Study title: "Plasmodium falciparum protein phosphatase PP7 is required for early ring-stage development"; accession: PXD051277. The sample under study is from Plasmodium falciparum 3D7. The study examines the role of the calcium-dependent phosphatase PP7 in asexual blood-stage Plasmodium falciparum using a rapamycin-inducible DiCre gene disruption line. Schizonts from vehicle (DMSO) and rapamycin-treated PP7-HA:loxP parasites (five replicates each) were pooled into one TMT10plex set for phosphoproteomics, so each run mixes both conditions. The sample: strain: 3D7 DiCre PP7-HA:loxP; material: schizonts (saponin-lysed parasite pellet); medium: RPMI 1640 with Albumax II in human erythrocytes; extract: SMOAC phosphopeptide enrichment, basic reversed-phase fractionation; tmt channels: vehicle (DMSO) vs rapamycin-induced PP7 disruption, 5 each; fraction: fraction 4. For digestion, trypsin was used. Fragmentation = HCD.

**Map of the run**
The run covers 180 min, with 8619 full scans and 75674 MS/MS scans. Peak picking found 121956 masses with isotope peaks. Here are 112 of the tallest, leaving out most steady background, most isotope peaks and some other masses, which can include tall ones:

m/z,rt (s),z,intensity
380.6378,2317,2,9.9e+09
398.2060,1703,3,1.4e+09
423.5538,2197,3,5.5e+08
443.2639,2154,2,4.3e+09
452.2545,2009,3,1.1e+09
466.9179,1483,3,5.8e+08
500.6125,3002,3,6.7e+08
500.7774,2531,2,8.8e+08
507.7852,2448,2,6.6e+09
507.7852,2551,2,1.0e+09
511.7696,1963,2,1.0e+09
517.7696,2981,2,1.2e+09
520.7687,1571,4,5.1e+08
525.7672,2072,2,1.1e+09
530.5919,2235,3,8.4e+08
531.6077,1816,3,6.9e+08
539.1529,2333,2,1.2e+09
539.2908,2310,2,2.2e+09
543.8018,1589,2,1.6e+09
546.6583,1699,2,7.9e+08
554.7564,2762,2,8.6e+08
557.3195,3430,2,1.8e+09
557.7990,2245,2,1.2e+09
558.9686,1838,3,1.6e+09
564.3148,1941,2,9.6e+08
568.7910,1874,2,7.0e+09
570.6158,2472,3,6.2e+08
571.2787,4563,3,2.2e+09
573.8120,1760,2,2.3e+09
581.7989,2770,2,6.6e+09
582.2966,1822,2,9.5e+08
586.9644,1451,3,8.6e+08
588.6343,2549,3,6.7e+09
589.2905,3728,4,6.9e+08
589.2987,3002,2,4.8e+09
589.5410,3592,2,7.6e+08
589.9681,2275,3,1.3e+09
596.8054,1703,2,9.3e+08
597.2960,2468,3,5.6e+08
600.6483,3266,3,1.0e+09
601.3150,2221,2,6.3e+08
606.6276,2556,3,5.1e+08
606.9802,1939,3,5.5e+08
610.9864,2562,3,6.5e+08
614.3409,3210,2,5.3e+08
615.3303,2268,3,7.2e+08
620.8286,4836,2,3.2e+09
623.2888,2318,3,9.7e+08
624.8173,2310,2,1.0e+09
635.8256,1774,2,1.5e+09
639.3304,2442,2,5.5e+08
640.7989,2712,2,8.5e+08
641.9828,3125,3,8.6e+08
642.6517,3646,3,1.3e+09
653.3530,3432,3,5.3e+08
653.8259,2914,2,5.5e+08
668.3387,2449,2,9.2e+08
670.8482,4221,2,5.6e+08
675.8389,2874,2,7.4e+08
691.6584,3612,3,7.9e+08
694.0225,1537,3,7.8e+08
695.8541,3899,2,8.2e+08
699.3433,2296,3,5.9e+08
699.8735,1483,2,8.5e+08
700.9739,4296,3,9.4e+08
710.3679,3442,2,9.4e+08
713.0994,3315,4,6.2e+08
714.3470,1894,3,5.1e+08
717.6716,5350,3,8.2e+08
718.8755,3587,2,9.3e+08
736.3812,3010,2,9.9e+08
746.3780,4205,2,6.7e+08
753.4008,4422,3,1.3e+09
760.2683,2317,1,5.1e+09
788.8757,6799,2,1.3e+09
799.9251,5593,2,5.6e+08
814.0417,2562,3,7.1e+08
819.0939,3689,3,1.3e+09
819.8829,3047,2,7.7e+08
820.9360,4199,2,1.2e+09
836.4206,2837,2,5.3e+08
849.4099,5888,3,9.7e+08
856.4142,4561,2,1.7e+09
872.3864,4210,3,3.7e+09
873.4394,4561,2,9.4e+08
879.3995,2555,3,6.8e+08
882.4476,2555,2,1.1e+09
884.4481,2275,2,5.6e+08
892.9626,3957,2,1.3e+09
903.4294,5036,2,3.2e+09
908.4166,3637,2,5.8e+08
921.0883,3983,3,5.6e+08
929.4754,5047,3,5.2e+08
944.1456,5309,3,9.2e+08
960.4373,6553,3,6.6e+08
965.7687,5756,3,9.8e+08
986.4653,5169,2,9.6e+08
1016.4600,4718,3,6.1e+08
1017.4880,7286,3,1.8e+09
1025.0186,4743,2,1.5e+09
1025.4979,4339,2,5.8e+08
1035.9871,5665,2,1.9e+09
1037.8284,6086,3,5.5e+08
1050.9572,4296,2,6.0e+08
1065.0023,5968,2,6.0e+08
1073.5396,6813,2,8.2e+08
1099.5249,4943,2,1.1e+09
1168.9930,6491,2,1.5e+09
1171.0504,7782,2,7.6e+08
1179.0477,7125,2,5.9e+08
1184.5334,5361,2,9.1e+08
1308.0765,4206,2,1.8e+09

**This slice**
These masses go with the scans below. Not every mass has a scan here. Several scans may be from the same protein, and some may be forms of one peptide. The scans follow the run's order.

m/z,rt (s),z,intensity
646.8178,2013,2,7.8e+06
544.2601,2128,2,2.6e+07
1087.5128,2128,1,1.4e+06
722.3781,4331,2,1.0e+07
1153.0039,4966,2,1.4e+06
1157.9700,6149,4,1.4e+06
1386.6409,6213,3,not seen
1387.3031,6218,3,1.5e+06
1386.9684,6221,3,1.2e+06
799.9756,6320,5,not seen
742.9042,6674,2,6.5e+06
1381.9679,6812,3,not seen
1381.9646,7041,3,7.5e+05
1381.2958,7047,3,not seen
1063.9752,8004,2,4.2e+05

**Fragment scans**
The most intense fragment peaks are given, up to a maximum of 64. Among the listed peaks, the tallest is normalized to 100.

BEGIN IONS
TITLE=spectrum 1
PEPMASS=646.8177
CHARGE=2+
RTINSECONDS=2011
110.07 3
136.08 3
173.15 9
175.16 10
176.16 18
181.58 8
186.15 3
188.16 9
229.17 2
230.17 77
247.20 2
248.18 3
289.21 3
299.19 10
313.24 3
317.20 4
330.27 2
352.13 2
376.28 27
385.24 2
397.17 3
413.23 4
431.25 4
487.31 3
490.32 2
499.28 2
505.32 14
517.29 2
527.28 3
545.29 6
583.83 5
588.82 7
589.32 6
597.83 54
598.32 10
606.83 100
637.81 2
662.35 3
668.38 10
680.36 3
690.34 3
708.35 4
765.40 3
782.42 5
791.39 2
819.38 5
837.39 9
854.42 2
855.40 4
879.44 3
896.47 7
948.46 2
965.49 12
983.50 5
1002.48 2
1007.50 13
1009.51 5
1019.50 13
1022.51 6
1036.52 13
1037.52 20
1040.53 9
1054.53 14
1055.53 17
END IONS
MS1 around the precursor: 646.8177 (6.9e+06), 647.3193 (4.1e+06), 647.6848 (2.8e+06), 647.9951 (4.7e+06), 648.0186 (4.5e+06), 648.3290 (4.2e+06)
Match: (tmt)-S(ph)GGYNEK(tmt)
Chance of being right: 0.50
Other possibilities: (tmt)-S(ph)GYGNEK(tmt) [0.25]
Identified fragments (best match):
m/z 136.08: Y immonium
m/z 230.17: tag ion
m/z 376.28: y1
m/z 397.17: b1
m/z 413.23: b3-H3PO4
m/z 487.31: y2-H2O
m/z 505.32: y2
m/z 597.83: p-H3PO4²⁺
m/z 637.81: p-H2O²⁺
m/z 690.34: b5-H3PO4
m/z 765.40: y4-NH3
m/z 782.42: y4
m/z 819.38: b6-H3PO4
m/z 879.44: y6-NH3
m/z 896.47: y6

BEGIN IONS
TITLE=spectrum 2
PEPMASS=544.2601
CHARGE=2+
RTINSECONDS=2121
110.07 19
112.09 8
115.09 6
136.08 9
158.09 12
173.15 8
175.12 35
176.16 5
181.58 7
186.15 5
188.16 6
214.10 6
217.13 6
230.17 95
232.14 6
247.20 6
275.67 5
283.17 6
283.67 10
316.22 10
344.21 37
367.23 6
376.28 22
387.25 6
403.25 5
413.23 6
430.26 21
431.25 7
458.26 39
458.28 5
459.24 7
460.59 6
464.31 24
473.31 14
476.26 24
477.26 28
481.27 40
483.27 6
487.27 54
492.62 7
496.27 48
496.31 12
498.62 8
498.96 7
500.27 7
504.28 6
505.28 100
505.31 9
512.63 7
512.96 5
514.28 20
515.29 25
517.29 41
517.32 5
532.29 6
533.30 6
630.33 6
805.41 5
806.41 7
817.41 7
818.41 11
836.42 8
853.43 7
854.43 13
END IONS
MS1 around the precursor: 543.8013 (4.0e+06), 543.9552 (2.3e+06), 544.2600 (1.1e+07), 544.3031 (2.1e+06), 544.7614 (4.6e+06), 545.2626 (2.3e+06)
Match: (tmt)-NST(ph)PFGR
Chance of being right: 0.95
Protein: DNA replication licensing factor MCM3 (PF3D7_0527000, Q8I3J5)
Identified fragments:
m/z 112.09: R-NH3 immonium
m/z 158.09: y1-NH3
m/z 175.12: y1
m/z 230.17: tag ion
m/z 232.14: y2
m/z 316.22: a1
m/z 344.21: b1
m/z 403.25: a2
m/z 413.23: b2-H2O
m/z 431.25: b2
m/z 459.24: y4-NH3
m/z 476.26: y4
m/z 514.28: b3-H3PO4

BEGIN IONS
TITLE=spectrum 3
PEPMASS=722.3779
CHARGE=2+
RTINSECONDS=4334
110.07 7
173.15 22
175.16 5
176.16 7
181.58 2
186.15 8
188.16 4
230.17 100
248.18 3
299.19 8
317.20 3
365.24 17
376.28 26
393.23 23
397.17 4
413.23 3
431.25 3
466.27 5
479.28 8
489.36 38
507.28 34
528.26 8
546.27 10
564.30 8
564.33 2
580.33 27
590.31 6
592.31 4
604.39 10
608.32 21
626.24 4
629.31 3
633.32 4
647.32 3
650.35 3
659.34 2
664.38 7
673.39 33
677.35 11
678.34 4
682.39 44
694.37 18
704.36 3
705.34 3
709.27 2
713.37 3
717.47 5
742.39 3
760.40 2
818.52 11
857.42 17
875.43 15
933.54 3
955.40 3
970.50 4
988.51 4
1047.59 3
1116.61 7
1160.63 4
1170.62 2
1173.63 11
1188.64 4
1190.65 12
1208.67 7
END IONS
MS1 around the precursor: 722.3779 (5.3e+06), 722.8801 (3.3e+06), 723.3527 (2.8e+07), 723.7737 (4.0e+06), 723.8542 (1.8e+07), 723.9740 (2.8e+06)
Match: (tmt)-S(ph)NDTLDIK(tmt)
Chance of being right: 0.99
Protein: DNA replication licensing factor MCM3 (PF3D7_0527000, Q8I3J5)
Identified fragments:
m/z 230.17: tag ion
m/z 376.28: y1
m/z 397.17: b1
m/z 413.23: b2-H3PO4
m/z 489.36: y2
m/z 528.26: b3-H3PO4
m/z 604.39: y3
m/z 626.24: b3
m/z 629.31: b4-H3PO4
m/z 673.39: p-H3PO4²⁺
m/z 709.27: b4-H2O
m/z 713.37: p-H2O²⁺
m/z 717.47: y4
m/z 742.39: b5-H3PO4
m/z 818.52: y5
m/z 857.42: b6-H3PO4
m/z 933.54: y6
m/z 955.40: b6
m/z 970.50: b7-H3PO4
m/z 1047.59: y7

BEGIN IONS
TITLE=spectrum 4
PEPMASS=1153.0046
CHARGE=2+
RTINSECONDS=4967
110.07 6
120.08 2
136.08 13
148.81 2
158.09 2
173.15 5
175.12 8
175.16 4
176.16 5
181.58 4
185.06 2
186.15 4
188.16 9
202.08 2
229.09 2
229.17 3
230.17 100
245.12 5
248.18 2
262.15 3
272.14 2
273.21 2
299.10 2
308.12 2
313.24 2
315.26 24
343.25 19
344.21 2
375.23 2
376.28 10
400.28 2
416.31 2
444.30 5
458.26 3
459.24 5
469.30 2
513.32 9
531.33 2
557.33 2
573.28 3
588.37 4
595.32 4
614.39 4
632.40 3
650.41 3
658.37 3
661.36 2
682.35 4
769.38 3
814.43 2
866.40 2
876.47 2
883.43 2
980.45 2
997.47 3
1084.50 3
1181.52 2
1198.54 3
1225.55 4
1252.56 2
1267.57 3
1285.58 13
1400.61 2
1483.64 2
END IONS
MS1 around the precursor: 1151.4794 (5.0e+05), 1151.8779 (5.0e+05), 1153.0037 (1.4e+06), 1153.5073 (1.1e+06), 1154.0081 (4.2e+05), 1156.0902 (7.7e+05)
Match: (tmt)-ITS(ph)FM(ox)DSNSNNSSGYISR
Chance of being right: 0.95
Protein: WD repeat-containing protein, putative (PF3D7_1004200, Q8IJZ5)
Identified fragments:
m/z 120.08: F immonium
m/z 136.08: Y immonium
m/z 158.09: y1-NH3
m/z 175.12: y1
m/z 230.17: tag ion
m/z 245.12: y2-NH3
m/z 262.15: y2
m/z 308.12: int(SGY)
m/z 315.26: a1
m/z 343.25: b1
m/z 375.23: y3
m/z 416.31: a2
m/z 444.30: b2
m/z 513.32: b3-H3PO4
m/z 595.32: y5
m/z 682.35: y6
m/z 769.38: y7
m/z 866.40: y8-NH3
m/z 883.43: y8
m/z 980.45: y9-NH3
m/z 997.47: y9
m/z 1084.50: y10
m/z 1181.52: y11-NH3
m/z 1198.54: y11
m/z 1267.57: y12-H2O
m/z 1285.58: y12
m/z 1400.61: y13
m/z 1483.64: y14-CH4SO

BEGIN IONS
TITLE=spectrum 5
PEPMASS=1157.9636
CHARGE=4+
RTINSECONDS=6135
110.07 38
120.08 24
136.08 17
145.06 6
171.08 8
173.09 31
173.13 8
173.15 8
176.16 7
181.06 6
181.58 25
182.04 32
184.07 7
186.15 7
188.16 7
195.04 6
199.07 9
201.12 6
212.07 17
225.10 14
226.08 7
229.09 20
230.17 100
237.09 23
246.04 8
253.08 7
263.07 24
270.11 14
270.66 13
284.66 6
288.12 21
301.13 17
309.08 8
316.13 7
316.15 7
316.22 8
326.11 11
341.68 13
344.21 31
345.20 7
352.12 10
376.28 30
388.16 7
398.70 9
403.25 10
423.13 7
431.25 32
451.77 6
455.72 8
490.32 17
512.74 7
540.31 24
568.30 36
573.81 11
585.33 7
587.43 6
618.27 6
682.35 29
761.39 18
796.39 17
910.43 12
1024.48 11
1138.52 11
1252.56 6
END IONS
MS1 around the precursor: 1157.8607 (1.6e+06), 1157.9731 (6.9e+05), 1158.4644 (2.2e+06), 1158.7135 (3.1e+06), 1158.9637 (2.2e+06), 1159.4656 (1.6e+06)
Match: no reliable match

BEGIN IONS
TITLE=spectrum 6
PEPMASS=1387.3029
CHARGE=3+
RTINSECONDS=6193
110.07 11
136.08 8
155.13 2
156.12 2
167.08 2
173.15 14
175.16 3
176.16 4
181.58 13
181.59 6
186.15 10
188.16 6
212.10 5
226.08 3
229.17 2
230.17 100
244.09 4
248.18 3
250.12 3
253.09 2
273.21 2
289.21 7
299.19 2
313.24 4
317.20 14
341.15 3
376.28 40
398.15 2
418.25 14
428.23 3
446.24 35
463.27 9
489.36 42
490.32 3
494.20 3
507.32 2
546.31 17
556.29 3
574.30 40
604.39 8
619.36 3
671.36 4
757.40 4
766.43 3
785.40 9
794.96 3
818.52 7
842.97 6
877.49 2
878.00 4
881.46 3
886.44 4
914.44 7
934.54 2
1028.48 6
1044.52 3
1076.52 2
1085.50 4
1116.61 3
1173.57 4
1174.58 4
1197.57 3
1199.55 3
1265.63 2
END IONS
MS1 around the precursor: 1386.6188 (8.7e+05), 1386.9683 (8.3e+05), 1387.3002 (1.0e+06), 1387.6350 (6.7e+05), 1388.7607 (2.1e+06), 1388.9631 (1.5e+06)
Match: (tmt)-SEQPNENGNENYM(ox)IDDLPS(ph)NK(tmt)S(ph)NDTLDIK(tmt) isolated at M+2
Chance of being right: 0.50
Other possibilities: (tmt)-SEQPNENGNENY(ph)M(ox)IDDLPSNK(tmt)S(ph)NDTLDIK(tmt) isolated at M+2 [0.40]; (tmt)-SEQPNENGNENY(ph)M(ox)IDDLPS(ph)NK(tmt)SNDTLDIK(tmt) isolated at M+2 [0.05]
Protein: DNA replication licensing factor MCM3 (PF3D7_0527000, Q8I3J5)
Identified fragments (best match):
m/z 136.08: Y immonium
m/z 212.10: int(PN)
m/z 226.08: int(NE-H2O)
m/z 230.17: tag ion
m/z 244.09: int(NE)
m/z 289.21: a1
m/z 317.20: b1
m/z 341.15: int(PNE)
m/z 376.28: y1
m/z 418.25: a2
m/z 428.23: b2-H2O
m/z 446.24: b2
m/z 489.36: y2
m/z 546.31: a3
m/z 556.29: b3-H2O
m/z 574.30: b3
m/z 604.39: y3
m/z 671.36: b4
m/z 757.40: a5
m/z 785.40: b5
m/z 818.52: y5
m/z 886.44: a6
m/z 914.44: b6
m/z 1028.48: b7
m/z 1085.50: b8
m/z 1116.61: y8-H3PO4
m/z 1197.57: y8-NH3
m/z 1199.55: b9

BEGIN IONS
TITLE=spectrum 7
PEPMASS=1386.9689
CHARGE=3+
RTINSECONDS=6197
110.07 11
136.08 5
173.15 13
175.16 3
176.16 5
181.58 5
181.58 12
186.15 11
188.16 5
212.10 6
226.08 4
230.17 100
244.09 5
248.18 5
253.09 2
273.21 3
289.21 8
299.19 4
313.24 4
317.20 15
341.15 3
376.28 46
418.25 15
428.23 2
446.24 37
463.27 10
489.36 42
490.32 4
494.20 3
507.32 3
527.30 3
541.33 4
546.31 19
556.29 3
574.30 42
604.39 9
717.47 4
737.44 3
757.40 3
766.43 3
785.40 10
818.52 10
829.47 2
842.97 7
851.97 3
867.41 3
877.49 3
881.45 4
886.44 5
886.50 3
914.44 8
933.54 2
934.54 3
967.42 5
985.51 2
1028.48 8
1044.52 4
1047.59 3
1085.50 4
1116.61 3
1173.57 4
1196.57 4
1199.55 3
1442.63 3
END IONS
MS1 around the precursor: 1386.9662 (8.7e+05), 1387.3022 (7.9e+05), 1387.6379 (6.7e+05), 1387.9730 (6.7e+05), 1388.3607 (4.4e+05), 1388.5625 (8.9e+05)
Match: (tmt)-SEQPNENGNENY(ph)M(ox)IDDLPSNK(tmt)S(ph)NDTLDIK(tmt) isolated at M+1
Chance of being right: 0.85
Other possibilities: (tmt)-SEQPNENGNENYM(ox)IDDLPS(ph)NK(tmt)S(ph)NDTLDIK(tmt) isolated at M+1 [0.15]
Protein: DNA replication licensing factor MCM3 (PF3D7_0527000, Q8I3J5)
Identified fragments (best match):
m/z 136.08: Y immonium
m/z 212.10: int(PN)
m/z 226.08: int(NE-H2O)
m/z 230.17: tag ion
m/z 244.09: int(NE)
m/z 289.21: a1
m/z 317.20: b1
m/z 341.15: int(PNE)
m/z 376.28: y1
m/z 418.25: a2
m/z 428.23: b2-H2O
m/z 446.24: b2
m/z 489.36: y2
m/z 546.31: a3
m/z 556.29: b3-H2O
m/z 574.30: b3
m/z 604.39: y3
m/z 717.47: y4
m/z 737.44: y9-H3PO4²⁺
m/z 757.40: a5
m/z 785.40: b5
m/z 818.52: y5
m/z 886.44: a6
m/z 886.50: y12-H3PO4²⁺
m/z 914.44: b6
m/z 933.54: y6
m/z 934.54: y6 13C
m/z 1028.48: b7
m/z 1047.59: y7
m/z 1085.50: b8
m/z 1116.61: y8-H3PO4
m/z 1196.57: y8-H2O
m/z 1199.55: b9
m/z 1442.63: b11

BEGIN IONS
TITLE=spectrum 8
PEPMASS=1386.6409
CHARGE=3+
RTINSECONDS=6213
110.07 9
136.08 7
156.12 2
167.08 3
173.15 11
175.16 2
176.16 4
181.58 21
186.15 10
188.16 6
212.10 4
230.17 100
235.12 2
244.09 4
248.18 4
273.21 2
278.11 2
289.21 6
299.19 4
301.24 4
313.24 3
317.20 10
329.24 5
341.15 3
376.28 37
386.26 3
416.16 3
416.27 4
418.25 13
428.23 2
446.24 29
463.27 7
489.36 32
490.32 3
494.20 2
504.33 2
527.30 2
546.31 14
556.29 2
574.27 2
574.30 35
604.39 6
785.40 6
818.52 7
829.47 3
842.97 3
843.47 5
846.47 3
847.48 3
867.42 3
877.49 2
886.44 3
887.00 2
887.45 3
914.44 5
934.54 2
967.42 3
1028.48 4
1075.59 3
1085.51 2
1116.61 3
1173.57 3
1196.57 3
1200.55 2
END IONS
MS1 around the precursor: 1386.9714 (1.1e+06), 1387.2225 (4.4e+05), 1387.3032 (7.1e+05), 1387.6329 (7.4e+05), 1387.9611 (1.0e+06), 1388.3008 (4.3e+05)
Match: (tmt)-SEQPNENGNENYM(ox)IDDLPS(ph)NK(tmt)S(ph)NDTLDIK(tmt)
Chance of being right: 0.45
Other possibilities: (tmt)-SEQPNENGNENY(ph)M(ox)IDDLPSNK(tmt)S(ph)NDTLDIK(tmt) [0.35]
Protein: DNA replication licensing factor MCM3 (PF3D7_0527000, Q8I3J5)
Identified fragments (best match):
m/z 136.08: Y immonium
m/z 212.10: int(PN)
m/z 230.17: tag ion
m/z 244.09: int(NE)
m/z 278.11: int(NY)
m/z 289.21: a1
m/z 317.20: b1
m/z 341.15: int(PNE)
m/z 376.28: y1
m/z 418.25: a2
m/z 428.23: b2-H2O
m/z 446.24: b2
m/z 489.36: y2
m/z 546.31: a3
m/z 556.29: b3-H2O
m/z 574.30: b3
m/z 604.39: y3
m/z 785.40: b5
m/z 818.52: y5
m/z 886.44: a6
m/z 914.44: b6
m/z 1028.48: b7
m/z 1085.51: b8
m/z 1116.61: y8-H3PO4
m/z 1196.57: y8-H2O

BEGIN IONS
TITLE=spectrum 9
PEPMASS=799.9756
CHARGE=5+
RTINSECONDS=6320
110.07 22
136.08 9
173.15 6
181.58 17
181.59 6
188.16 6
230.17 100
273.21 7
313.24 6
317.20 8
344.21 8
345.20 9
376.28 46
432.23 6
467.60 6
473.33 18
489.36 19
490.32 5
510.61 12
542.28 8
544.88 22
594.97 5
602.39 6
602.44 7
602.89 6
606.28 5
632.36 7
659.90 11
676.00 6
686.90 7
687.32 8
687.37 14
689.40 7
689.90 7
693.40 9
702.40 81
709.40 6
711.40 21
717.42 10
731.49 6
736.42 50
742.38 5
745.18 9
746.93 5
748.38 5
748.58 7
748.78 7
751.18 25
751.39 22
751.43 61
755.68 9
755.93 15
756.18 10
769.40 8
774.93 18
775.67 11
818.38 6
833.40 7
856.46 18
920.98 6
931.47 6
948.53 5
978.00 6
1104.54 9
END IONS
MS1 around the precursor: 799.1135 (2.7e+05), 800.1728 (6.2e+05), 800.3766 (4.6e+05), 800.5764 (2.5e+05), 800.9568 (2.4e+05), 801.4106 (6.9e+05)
Match: not identified

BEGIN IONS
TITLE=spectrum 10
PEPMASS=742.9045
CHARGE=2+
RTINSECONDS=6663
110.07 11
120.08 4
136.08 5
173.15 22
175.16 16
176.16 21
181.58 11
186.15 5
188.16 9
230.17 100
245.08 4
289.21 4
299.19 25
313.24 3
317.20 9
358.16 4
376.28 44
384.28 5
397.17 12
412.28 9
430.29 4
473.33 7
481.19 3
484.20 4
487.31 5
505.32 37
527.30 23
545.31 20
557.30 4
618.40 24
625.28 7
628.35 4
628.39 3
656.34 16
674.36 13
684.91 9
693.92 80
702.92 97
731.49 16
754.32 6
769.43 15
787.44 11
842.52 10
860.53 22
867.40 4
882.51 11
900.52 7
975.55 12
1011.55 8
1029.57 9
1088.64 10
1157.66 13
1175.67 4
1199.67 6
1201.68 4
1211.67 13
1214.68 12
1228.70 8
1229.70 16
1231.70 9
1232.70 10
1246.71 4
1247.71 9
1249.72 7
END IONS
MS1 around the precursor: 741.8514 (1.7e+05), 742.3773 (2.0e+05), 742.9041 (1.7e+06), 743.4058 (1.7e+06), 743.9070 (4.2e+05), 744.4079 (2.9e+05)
Match: (tmt)-IS(ph)DEILEK(tmt)
Chance of being right: 0.70
Identified fragments:
m/z 230.17: tag ion
m/z 358.16: int(DEI)
m/z 376.28: y1
m/z 412.28: b2-H3PO4
m/z 487.31: y2-H2O
m/z 505.32: y2
m/z 527.30: b3-H3PO4
m/z 618.40: y3
m/z 625.28: b3
m/z 656.34: b4-H3PO4
m/z 693.92: p-H3PO4²⁺
m/z 731.49: y4
m/z 754.32: b4
m/z 769.43: b5-H3PO4
m/z 842.52: y5-H2O
m/z 860.53: y5
m/z 867.40: b5
m/z 882.51: b6-H3PO4
m/z 975.55: y6
m/z 1011.55: b7-H3PO4

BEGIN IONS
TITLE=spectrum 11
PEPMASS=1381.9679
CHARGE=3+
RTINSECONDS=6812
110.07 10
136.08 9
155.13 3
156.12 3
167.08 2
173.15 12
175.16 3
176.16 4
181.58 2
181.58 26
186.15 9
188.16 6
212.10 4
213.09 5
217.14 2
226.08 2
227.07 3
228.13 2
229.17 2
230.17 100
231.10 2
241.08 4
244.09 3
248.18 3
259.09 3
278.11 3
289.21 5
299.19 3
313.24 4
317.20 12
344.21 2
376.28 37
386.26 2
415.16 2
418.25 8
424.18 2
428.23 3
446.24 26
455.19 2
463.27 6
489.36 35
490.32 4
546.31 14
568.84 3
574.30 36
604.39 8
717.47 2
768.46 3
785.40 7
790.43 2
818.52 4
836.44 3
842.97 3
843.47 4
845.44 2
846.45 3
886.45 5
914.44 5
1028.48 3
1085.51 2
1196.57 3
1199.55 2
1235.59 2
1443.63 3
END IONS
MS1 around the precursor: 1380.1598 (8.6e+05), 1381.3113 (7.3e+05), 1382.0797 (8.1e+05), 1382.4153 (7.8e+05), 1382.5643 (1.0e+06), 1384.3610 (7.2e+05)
Match: (tmt)-SEQPNENGNENYMIDDLPS(ph)NK(tmt)S(ph)NDTLDIK(tmt) isolated at M+2
Chance of being right: 0.35
Other possibilities: (tmt)-SEQPNENGNENY(ph)MIDDLPSNK(tmt)S(ph)NDTLDIK(tmt) isolated at M+2 [0.30]; (tmt)-SEQPNENGNENY(ph)MIDDLPS(ph)NK(tmt)SNDTLDIK(tmt) isolated at M+2 [0.10]; (tmt)-SEQPNENGNEN(deam)Y(ph)MIDDLPS(ph)NK(tmt)SNDTLDIK(tmt) isolated at M+1 [0.05]
Protein: DNA replication licensing factor MCM3 (PF3D7_0527000, Q8I3J5)
Identified fragments (best match):
m/z 136.08: Y immonium
m/z 212.10: int(PN)
m/z 226.08: int(NE-H2O)
m/z 230.17: tag ion
m/z 244.09: int(NE)
m/z 278.11: int(NY)
m/z 289.21: a1
m/z 317.20: b1
m/z 376.28: y1
m/z 415.16: int(NENG)
m/z 418.25: a2
m/z 428.23: b2-H2O
m/z 446.24: b2
m/z 455.19: int(PNEN)
m/z 489.36: y2
m/z 546.31: a3
m/z 574.30: b3
m/z 604.39: y3
m/z 717.47: y4
m/z 785.40: b5
m/z 818.52: y5
m/z 886.45: a6
m/z 914.44: b6
m/z 1028.48: b7
m/z 1085.51: b8
m/z 1196.57: y8-H2O
m/z 1199.55: b9

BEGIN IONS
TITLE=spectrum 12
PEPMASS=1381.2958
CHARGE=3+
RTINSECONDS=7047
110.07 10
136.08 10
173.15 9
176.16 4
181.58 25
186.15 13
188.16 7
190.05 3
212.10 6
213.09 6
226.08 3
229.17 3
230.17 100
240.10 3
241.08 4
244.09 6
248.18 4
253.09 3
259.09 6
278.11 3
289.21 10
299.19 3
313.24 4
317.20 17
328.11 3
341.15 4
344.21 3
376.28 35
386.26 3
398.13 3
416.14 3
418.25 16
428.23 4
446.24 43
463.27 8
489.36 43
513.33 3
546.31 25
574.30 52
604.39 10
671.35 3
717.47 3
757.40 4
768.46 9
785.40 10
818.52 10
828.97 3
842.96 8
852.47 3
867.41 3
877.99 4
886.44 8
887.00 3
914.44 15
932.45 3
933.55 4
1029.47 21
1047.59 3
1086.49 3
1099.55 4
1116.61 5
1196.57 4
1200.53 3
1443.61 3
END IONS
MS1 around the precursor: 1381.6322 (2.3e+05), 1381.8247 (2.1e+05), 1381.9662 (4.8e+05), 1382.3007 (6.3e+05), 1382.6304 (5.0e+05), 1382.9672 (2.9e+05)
Match: (tmt)-SEQPNENGNENYMIDDLPS(ph)NK(tmt)S(ph)NDTLDIK(tmt)
Chance of being right: 0.50
Other possibilities: (tmt)-SEQPNENGNENY(ph)MIDDLPSNK(tmt)S(ph)NDTLDIK(tmt) [0.45]
Protein: DNA replication licensing factor MCM3 (PF3D7_0527000, Q8I3J5)
Identified fragments (best match):
m/z 136.08: Y immonium
m/z 212.10: int(PN)
m/z 226.08: int(NE-H2O)
m/z 230.17: tag ion
m/z 244.09: int(NE)
m/z 278.11: int(NY)
m/z 289.21: a1
m/z 317.20: b1
m/z 341.15: int(PNE)
m/z 376.28: y1
m/z 418.25: a2
m/z 428.23: b2-H2O
m/z 446.24: b2
m/z 489.36: y2
m/z 546.31: a3
m/z 574.30: b3
m/z 604.39: y3
m/z 671.35: b4
m/z 717.47: y4
m/z 757.40: a5
m/z 785.40: b5
m/z 818.52: y5
m/z 886.44: a6
m/z 914.44: b6
m/z 933.55: y6
m/z 1047.59: y7
m/z 1116.61: y8-H3PO4
m/z 1196.57: y8-H2O

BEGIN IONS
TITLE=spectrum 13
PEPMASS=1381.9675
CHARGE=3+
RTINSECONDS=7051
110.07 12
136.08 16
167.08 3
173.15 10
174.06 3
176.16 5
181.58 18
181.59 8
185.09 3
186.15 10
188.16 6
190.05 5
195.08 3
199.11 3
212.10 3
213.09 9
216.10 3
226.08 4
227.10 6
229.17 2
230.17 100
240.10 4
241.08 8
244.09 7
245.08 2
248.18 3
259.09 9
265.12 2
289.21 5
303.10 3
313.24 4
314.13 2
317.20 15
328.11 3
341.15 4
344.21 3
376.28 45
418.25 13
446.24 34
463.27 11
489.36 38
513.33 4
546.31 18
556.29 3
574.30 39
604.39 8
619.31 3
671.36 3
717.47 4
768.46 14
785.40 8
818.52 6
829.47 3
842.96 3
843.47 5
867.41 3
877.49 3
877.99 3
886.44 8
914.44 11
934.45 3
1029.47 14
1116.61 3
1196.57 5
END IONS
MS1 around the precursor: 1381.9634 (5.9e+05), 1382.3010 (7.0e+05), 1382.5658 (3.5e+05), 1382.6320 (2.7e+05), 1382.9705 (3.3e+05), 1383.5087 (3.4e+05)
Match: (tmt)-SEQPNEN(deam)GNENY(ph)MIDDLPS(ph)NK(tmt)SNDTLDIK(tmt) isolated at M+1
Chance of being right: 0.70
Other possibilities: (tmt)-SEQPNENGNENYMIDDLPS(ph)NK(tmt)S(ph)NDTLDIK(tmt) isolated at M+2 [0.10]; (tmt)-SEQPNENGNENY(ph)MIDDLPSNK(tmt)S(ph)NDTLDIK(tmt) isolated at M+2 [0.05]
Protein: DNA replication licensing factor MCM3 (PF3D7_0527000, Q8I3J5)
Identified fragments (best match):
m/z 136.08: Y immonium
m/z 212.10: int(PN)
m/z 216.10: int(NE-CO)
m/z 226.08: int(NE-H2O)
m/z 230.17: tag ion
m/z 244.09: int(NE)
m/z 245.08: int(EN(deam))
m/z 289.21: a1
m/z 317.20: b1
m/z 341.15: int(PNE)
m/z 376.28: y1
m/z 418.25: a2
m/z 446.24: b2
m/z 489.36: y2
m/z 546.31: a3
m/z 556.29: b3-H2O
m/z 574.30: b3
m/z 604.39: y3
m/z 671.36: b4
m/z 717.47: y4
m/z 785.40: b5
m/z 818.52: y5
m/z 886.44: a6
m/z 914.44: b6
m/z 1029.47: b7
m/z 1116.61: y8-H2O

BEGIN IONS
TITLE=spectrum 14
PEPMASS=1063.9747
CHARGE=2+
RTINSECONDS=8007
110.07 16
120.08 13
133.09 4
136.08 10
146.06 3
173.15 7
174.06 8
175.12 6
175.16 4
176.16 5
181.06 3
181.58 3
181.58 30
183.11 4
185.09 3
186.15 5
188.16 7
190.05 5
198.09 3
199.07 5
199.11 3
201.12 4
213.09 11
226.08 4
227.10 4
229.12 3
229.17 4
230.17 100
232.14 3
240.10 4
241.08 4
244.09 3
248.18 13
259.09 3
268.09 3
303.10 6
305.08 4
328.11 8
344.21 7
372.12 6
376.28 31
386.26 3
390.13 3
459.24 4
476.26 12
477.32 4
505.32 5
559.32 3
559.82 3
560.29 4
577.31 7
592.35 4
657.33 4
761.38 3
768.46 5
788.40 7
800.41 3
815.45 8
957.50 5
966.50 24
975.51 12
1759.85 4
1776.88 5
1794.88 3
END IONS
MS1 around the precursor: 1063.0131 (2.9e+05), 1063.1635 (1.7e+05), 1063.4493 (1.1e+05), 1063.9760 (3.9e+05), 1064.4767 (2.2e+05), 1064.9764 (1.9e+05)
Against scan 2, the neutral mass is about 1039.43 Da heavier. Recurring here: scan 2's y1, y2 and y4.
Match: (ac)-MESLS(ph)IEK(tmt)NS(ph)TPFGR
Chance of being right: 0.70
Other possibilities: (ac)-MES(ph)LSIEK(tmt)NS(ph)TPFGR [0.15]; (ac)-MESLS(ph)IEK(tmt)NST(ph)PFGR [0.05]
Protein: DNA replication licensing factor MCM3 (PF3D7_0527000, Q8I3J5)
Identified fragments (best match):
m/z 120.08: F immonium
m/z 146.06: a1
m/z 174.06: b1
m/z 175.12: y1
m/z 230.17: tag ion
m/z 232.14: y2
m/z 303.10: b2
m/z 372.12: b3-H2O
m/z 390.13: b3
m/z 459.24: y4-NH3
m/z 476.26: y4
m/z 559.32: y8-H3PO4²⁺
m/z 559.82: y8-H3PO4²⁺ 13C
m/z 560.29: y5-NH3
m/z 577.31: y5

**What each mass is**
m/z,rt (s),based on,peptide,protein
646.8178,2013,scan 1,(tmt)-S(ph)GGYNEK(tmt) (only a guess),-
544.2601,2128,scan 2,(tmt)-NST(ph)PFGR,DNA replication licensing factor MCM3 (Q8I3J5)
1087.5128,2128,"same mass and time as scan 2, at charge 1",(tmt)-NST(ph)PFGR,DNA replication licensing factor MCM3 (Q8I3J5)
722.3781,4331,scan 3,(tmt)-S(ph)NDTLDIK(tmt),DNA replication licensing factor MCM3 (Q8I3J5)
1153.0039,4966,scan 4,(tmt)-ITS(ph)FM(ox)DSNSNNSSGYISR,"WD repeat-containing protein, putative (Q8IJZ5)"
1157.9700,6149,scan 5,no label,-
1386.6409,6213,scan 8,(tmt)-SEQPNENGNENYM(ox)IDDLPS(ph)NK(tmt)S(ph)NDTLDIK(tmt) (site uncertain),DNA replication licensing factor MCM3 (Q8I3J5)
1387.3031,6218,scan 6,(tmt)-SEQPNENGNENYM(ox)IDDLPS(ph)NK(tmt)S(ph)NDTLDIK(tmt) isolated at M+2 (site uncertain),DNA replication licensing factor MCM3 (Q8I3J5)
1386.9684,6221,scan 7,(tmt)-SEQPNENGNENY(ph)M(ox)IDDLPSNK(tmt)S(ph)NDTLDIK(tmt) isolated at M+1 (site uncertain),DNA replication licensing factor MCM3 (Q8I3J5)
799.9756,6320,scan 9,no label,-
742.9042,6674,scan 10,(tmt)-IS(ph)DEILEK(tmt) (uncertain),-
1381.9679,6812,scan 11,(tmt)-SEQPNENGNENYMIDDLPS(ph)NK(tmt)S(ph)NDTLDIK(tmt) isolated at M+2 (modification uncertain),DNA replication licensing factor MCM3 (Q8I3J5)
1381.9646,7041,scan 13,(tmt)-SEQPNEN(deam)GNENY(ph)MIDDLPS(ph)NK(tmt)SNDTLDIK(tmt) isolated at M+1 (modification uncertain),DNA replication licensing factor MCM3 (Q8I3J5)
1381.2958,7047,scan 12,(tmt)-SEQPNENGNENYMIDDLPS(ph)NK(tmt)S(ph)NDTLDIK(tmt) (site uncertain),DNA replication licensing factor MCM3 (Q8I3J5)
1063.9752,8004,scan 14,(ac)-MESLS(ph)IEK(tmt)NS(ph)TPFGR (site uncertain),DNA replication licensing factor MCM3 (Q8I3J5)

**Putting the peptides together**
- Scans 2, 3, 6, 7, 8, 11, 12, 13 and 14: 4 peptides of DNA replication licensing factor MCM3 (PF3D7_0527000, Q8I3J5). These scans cover residues 1-15 and 860-888 of its 962 residues.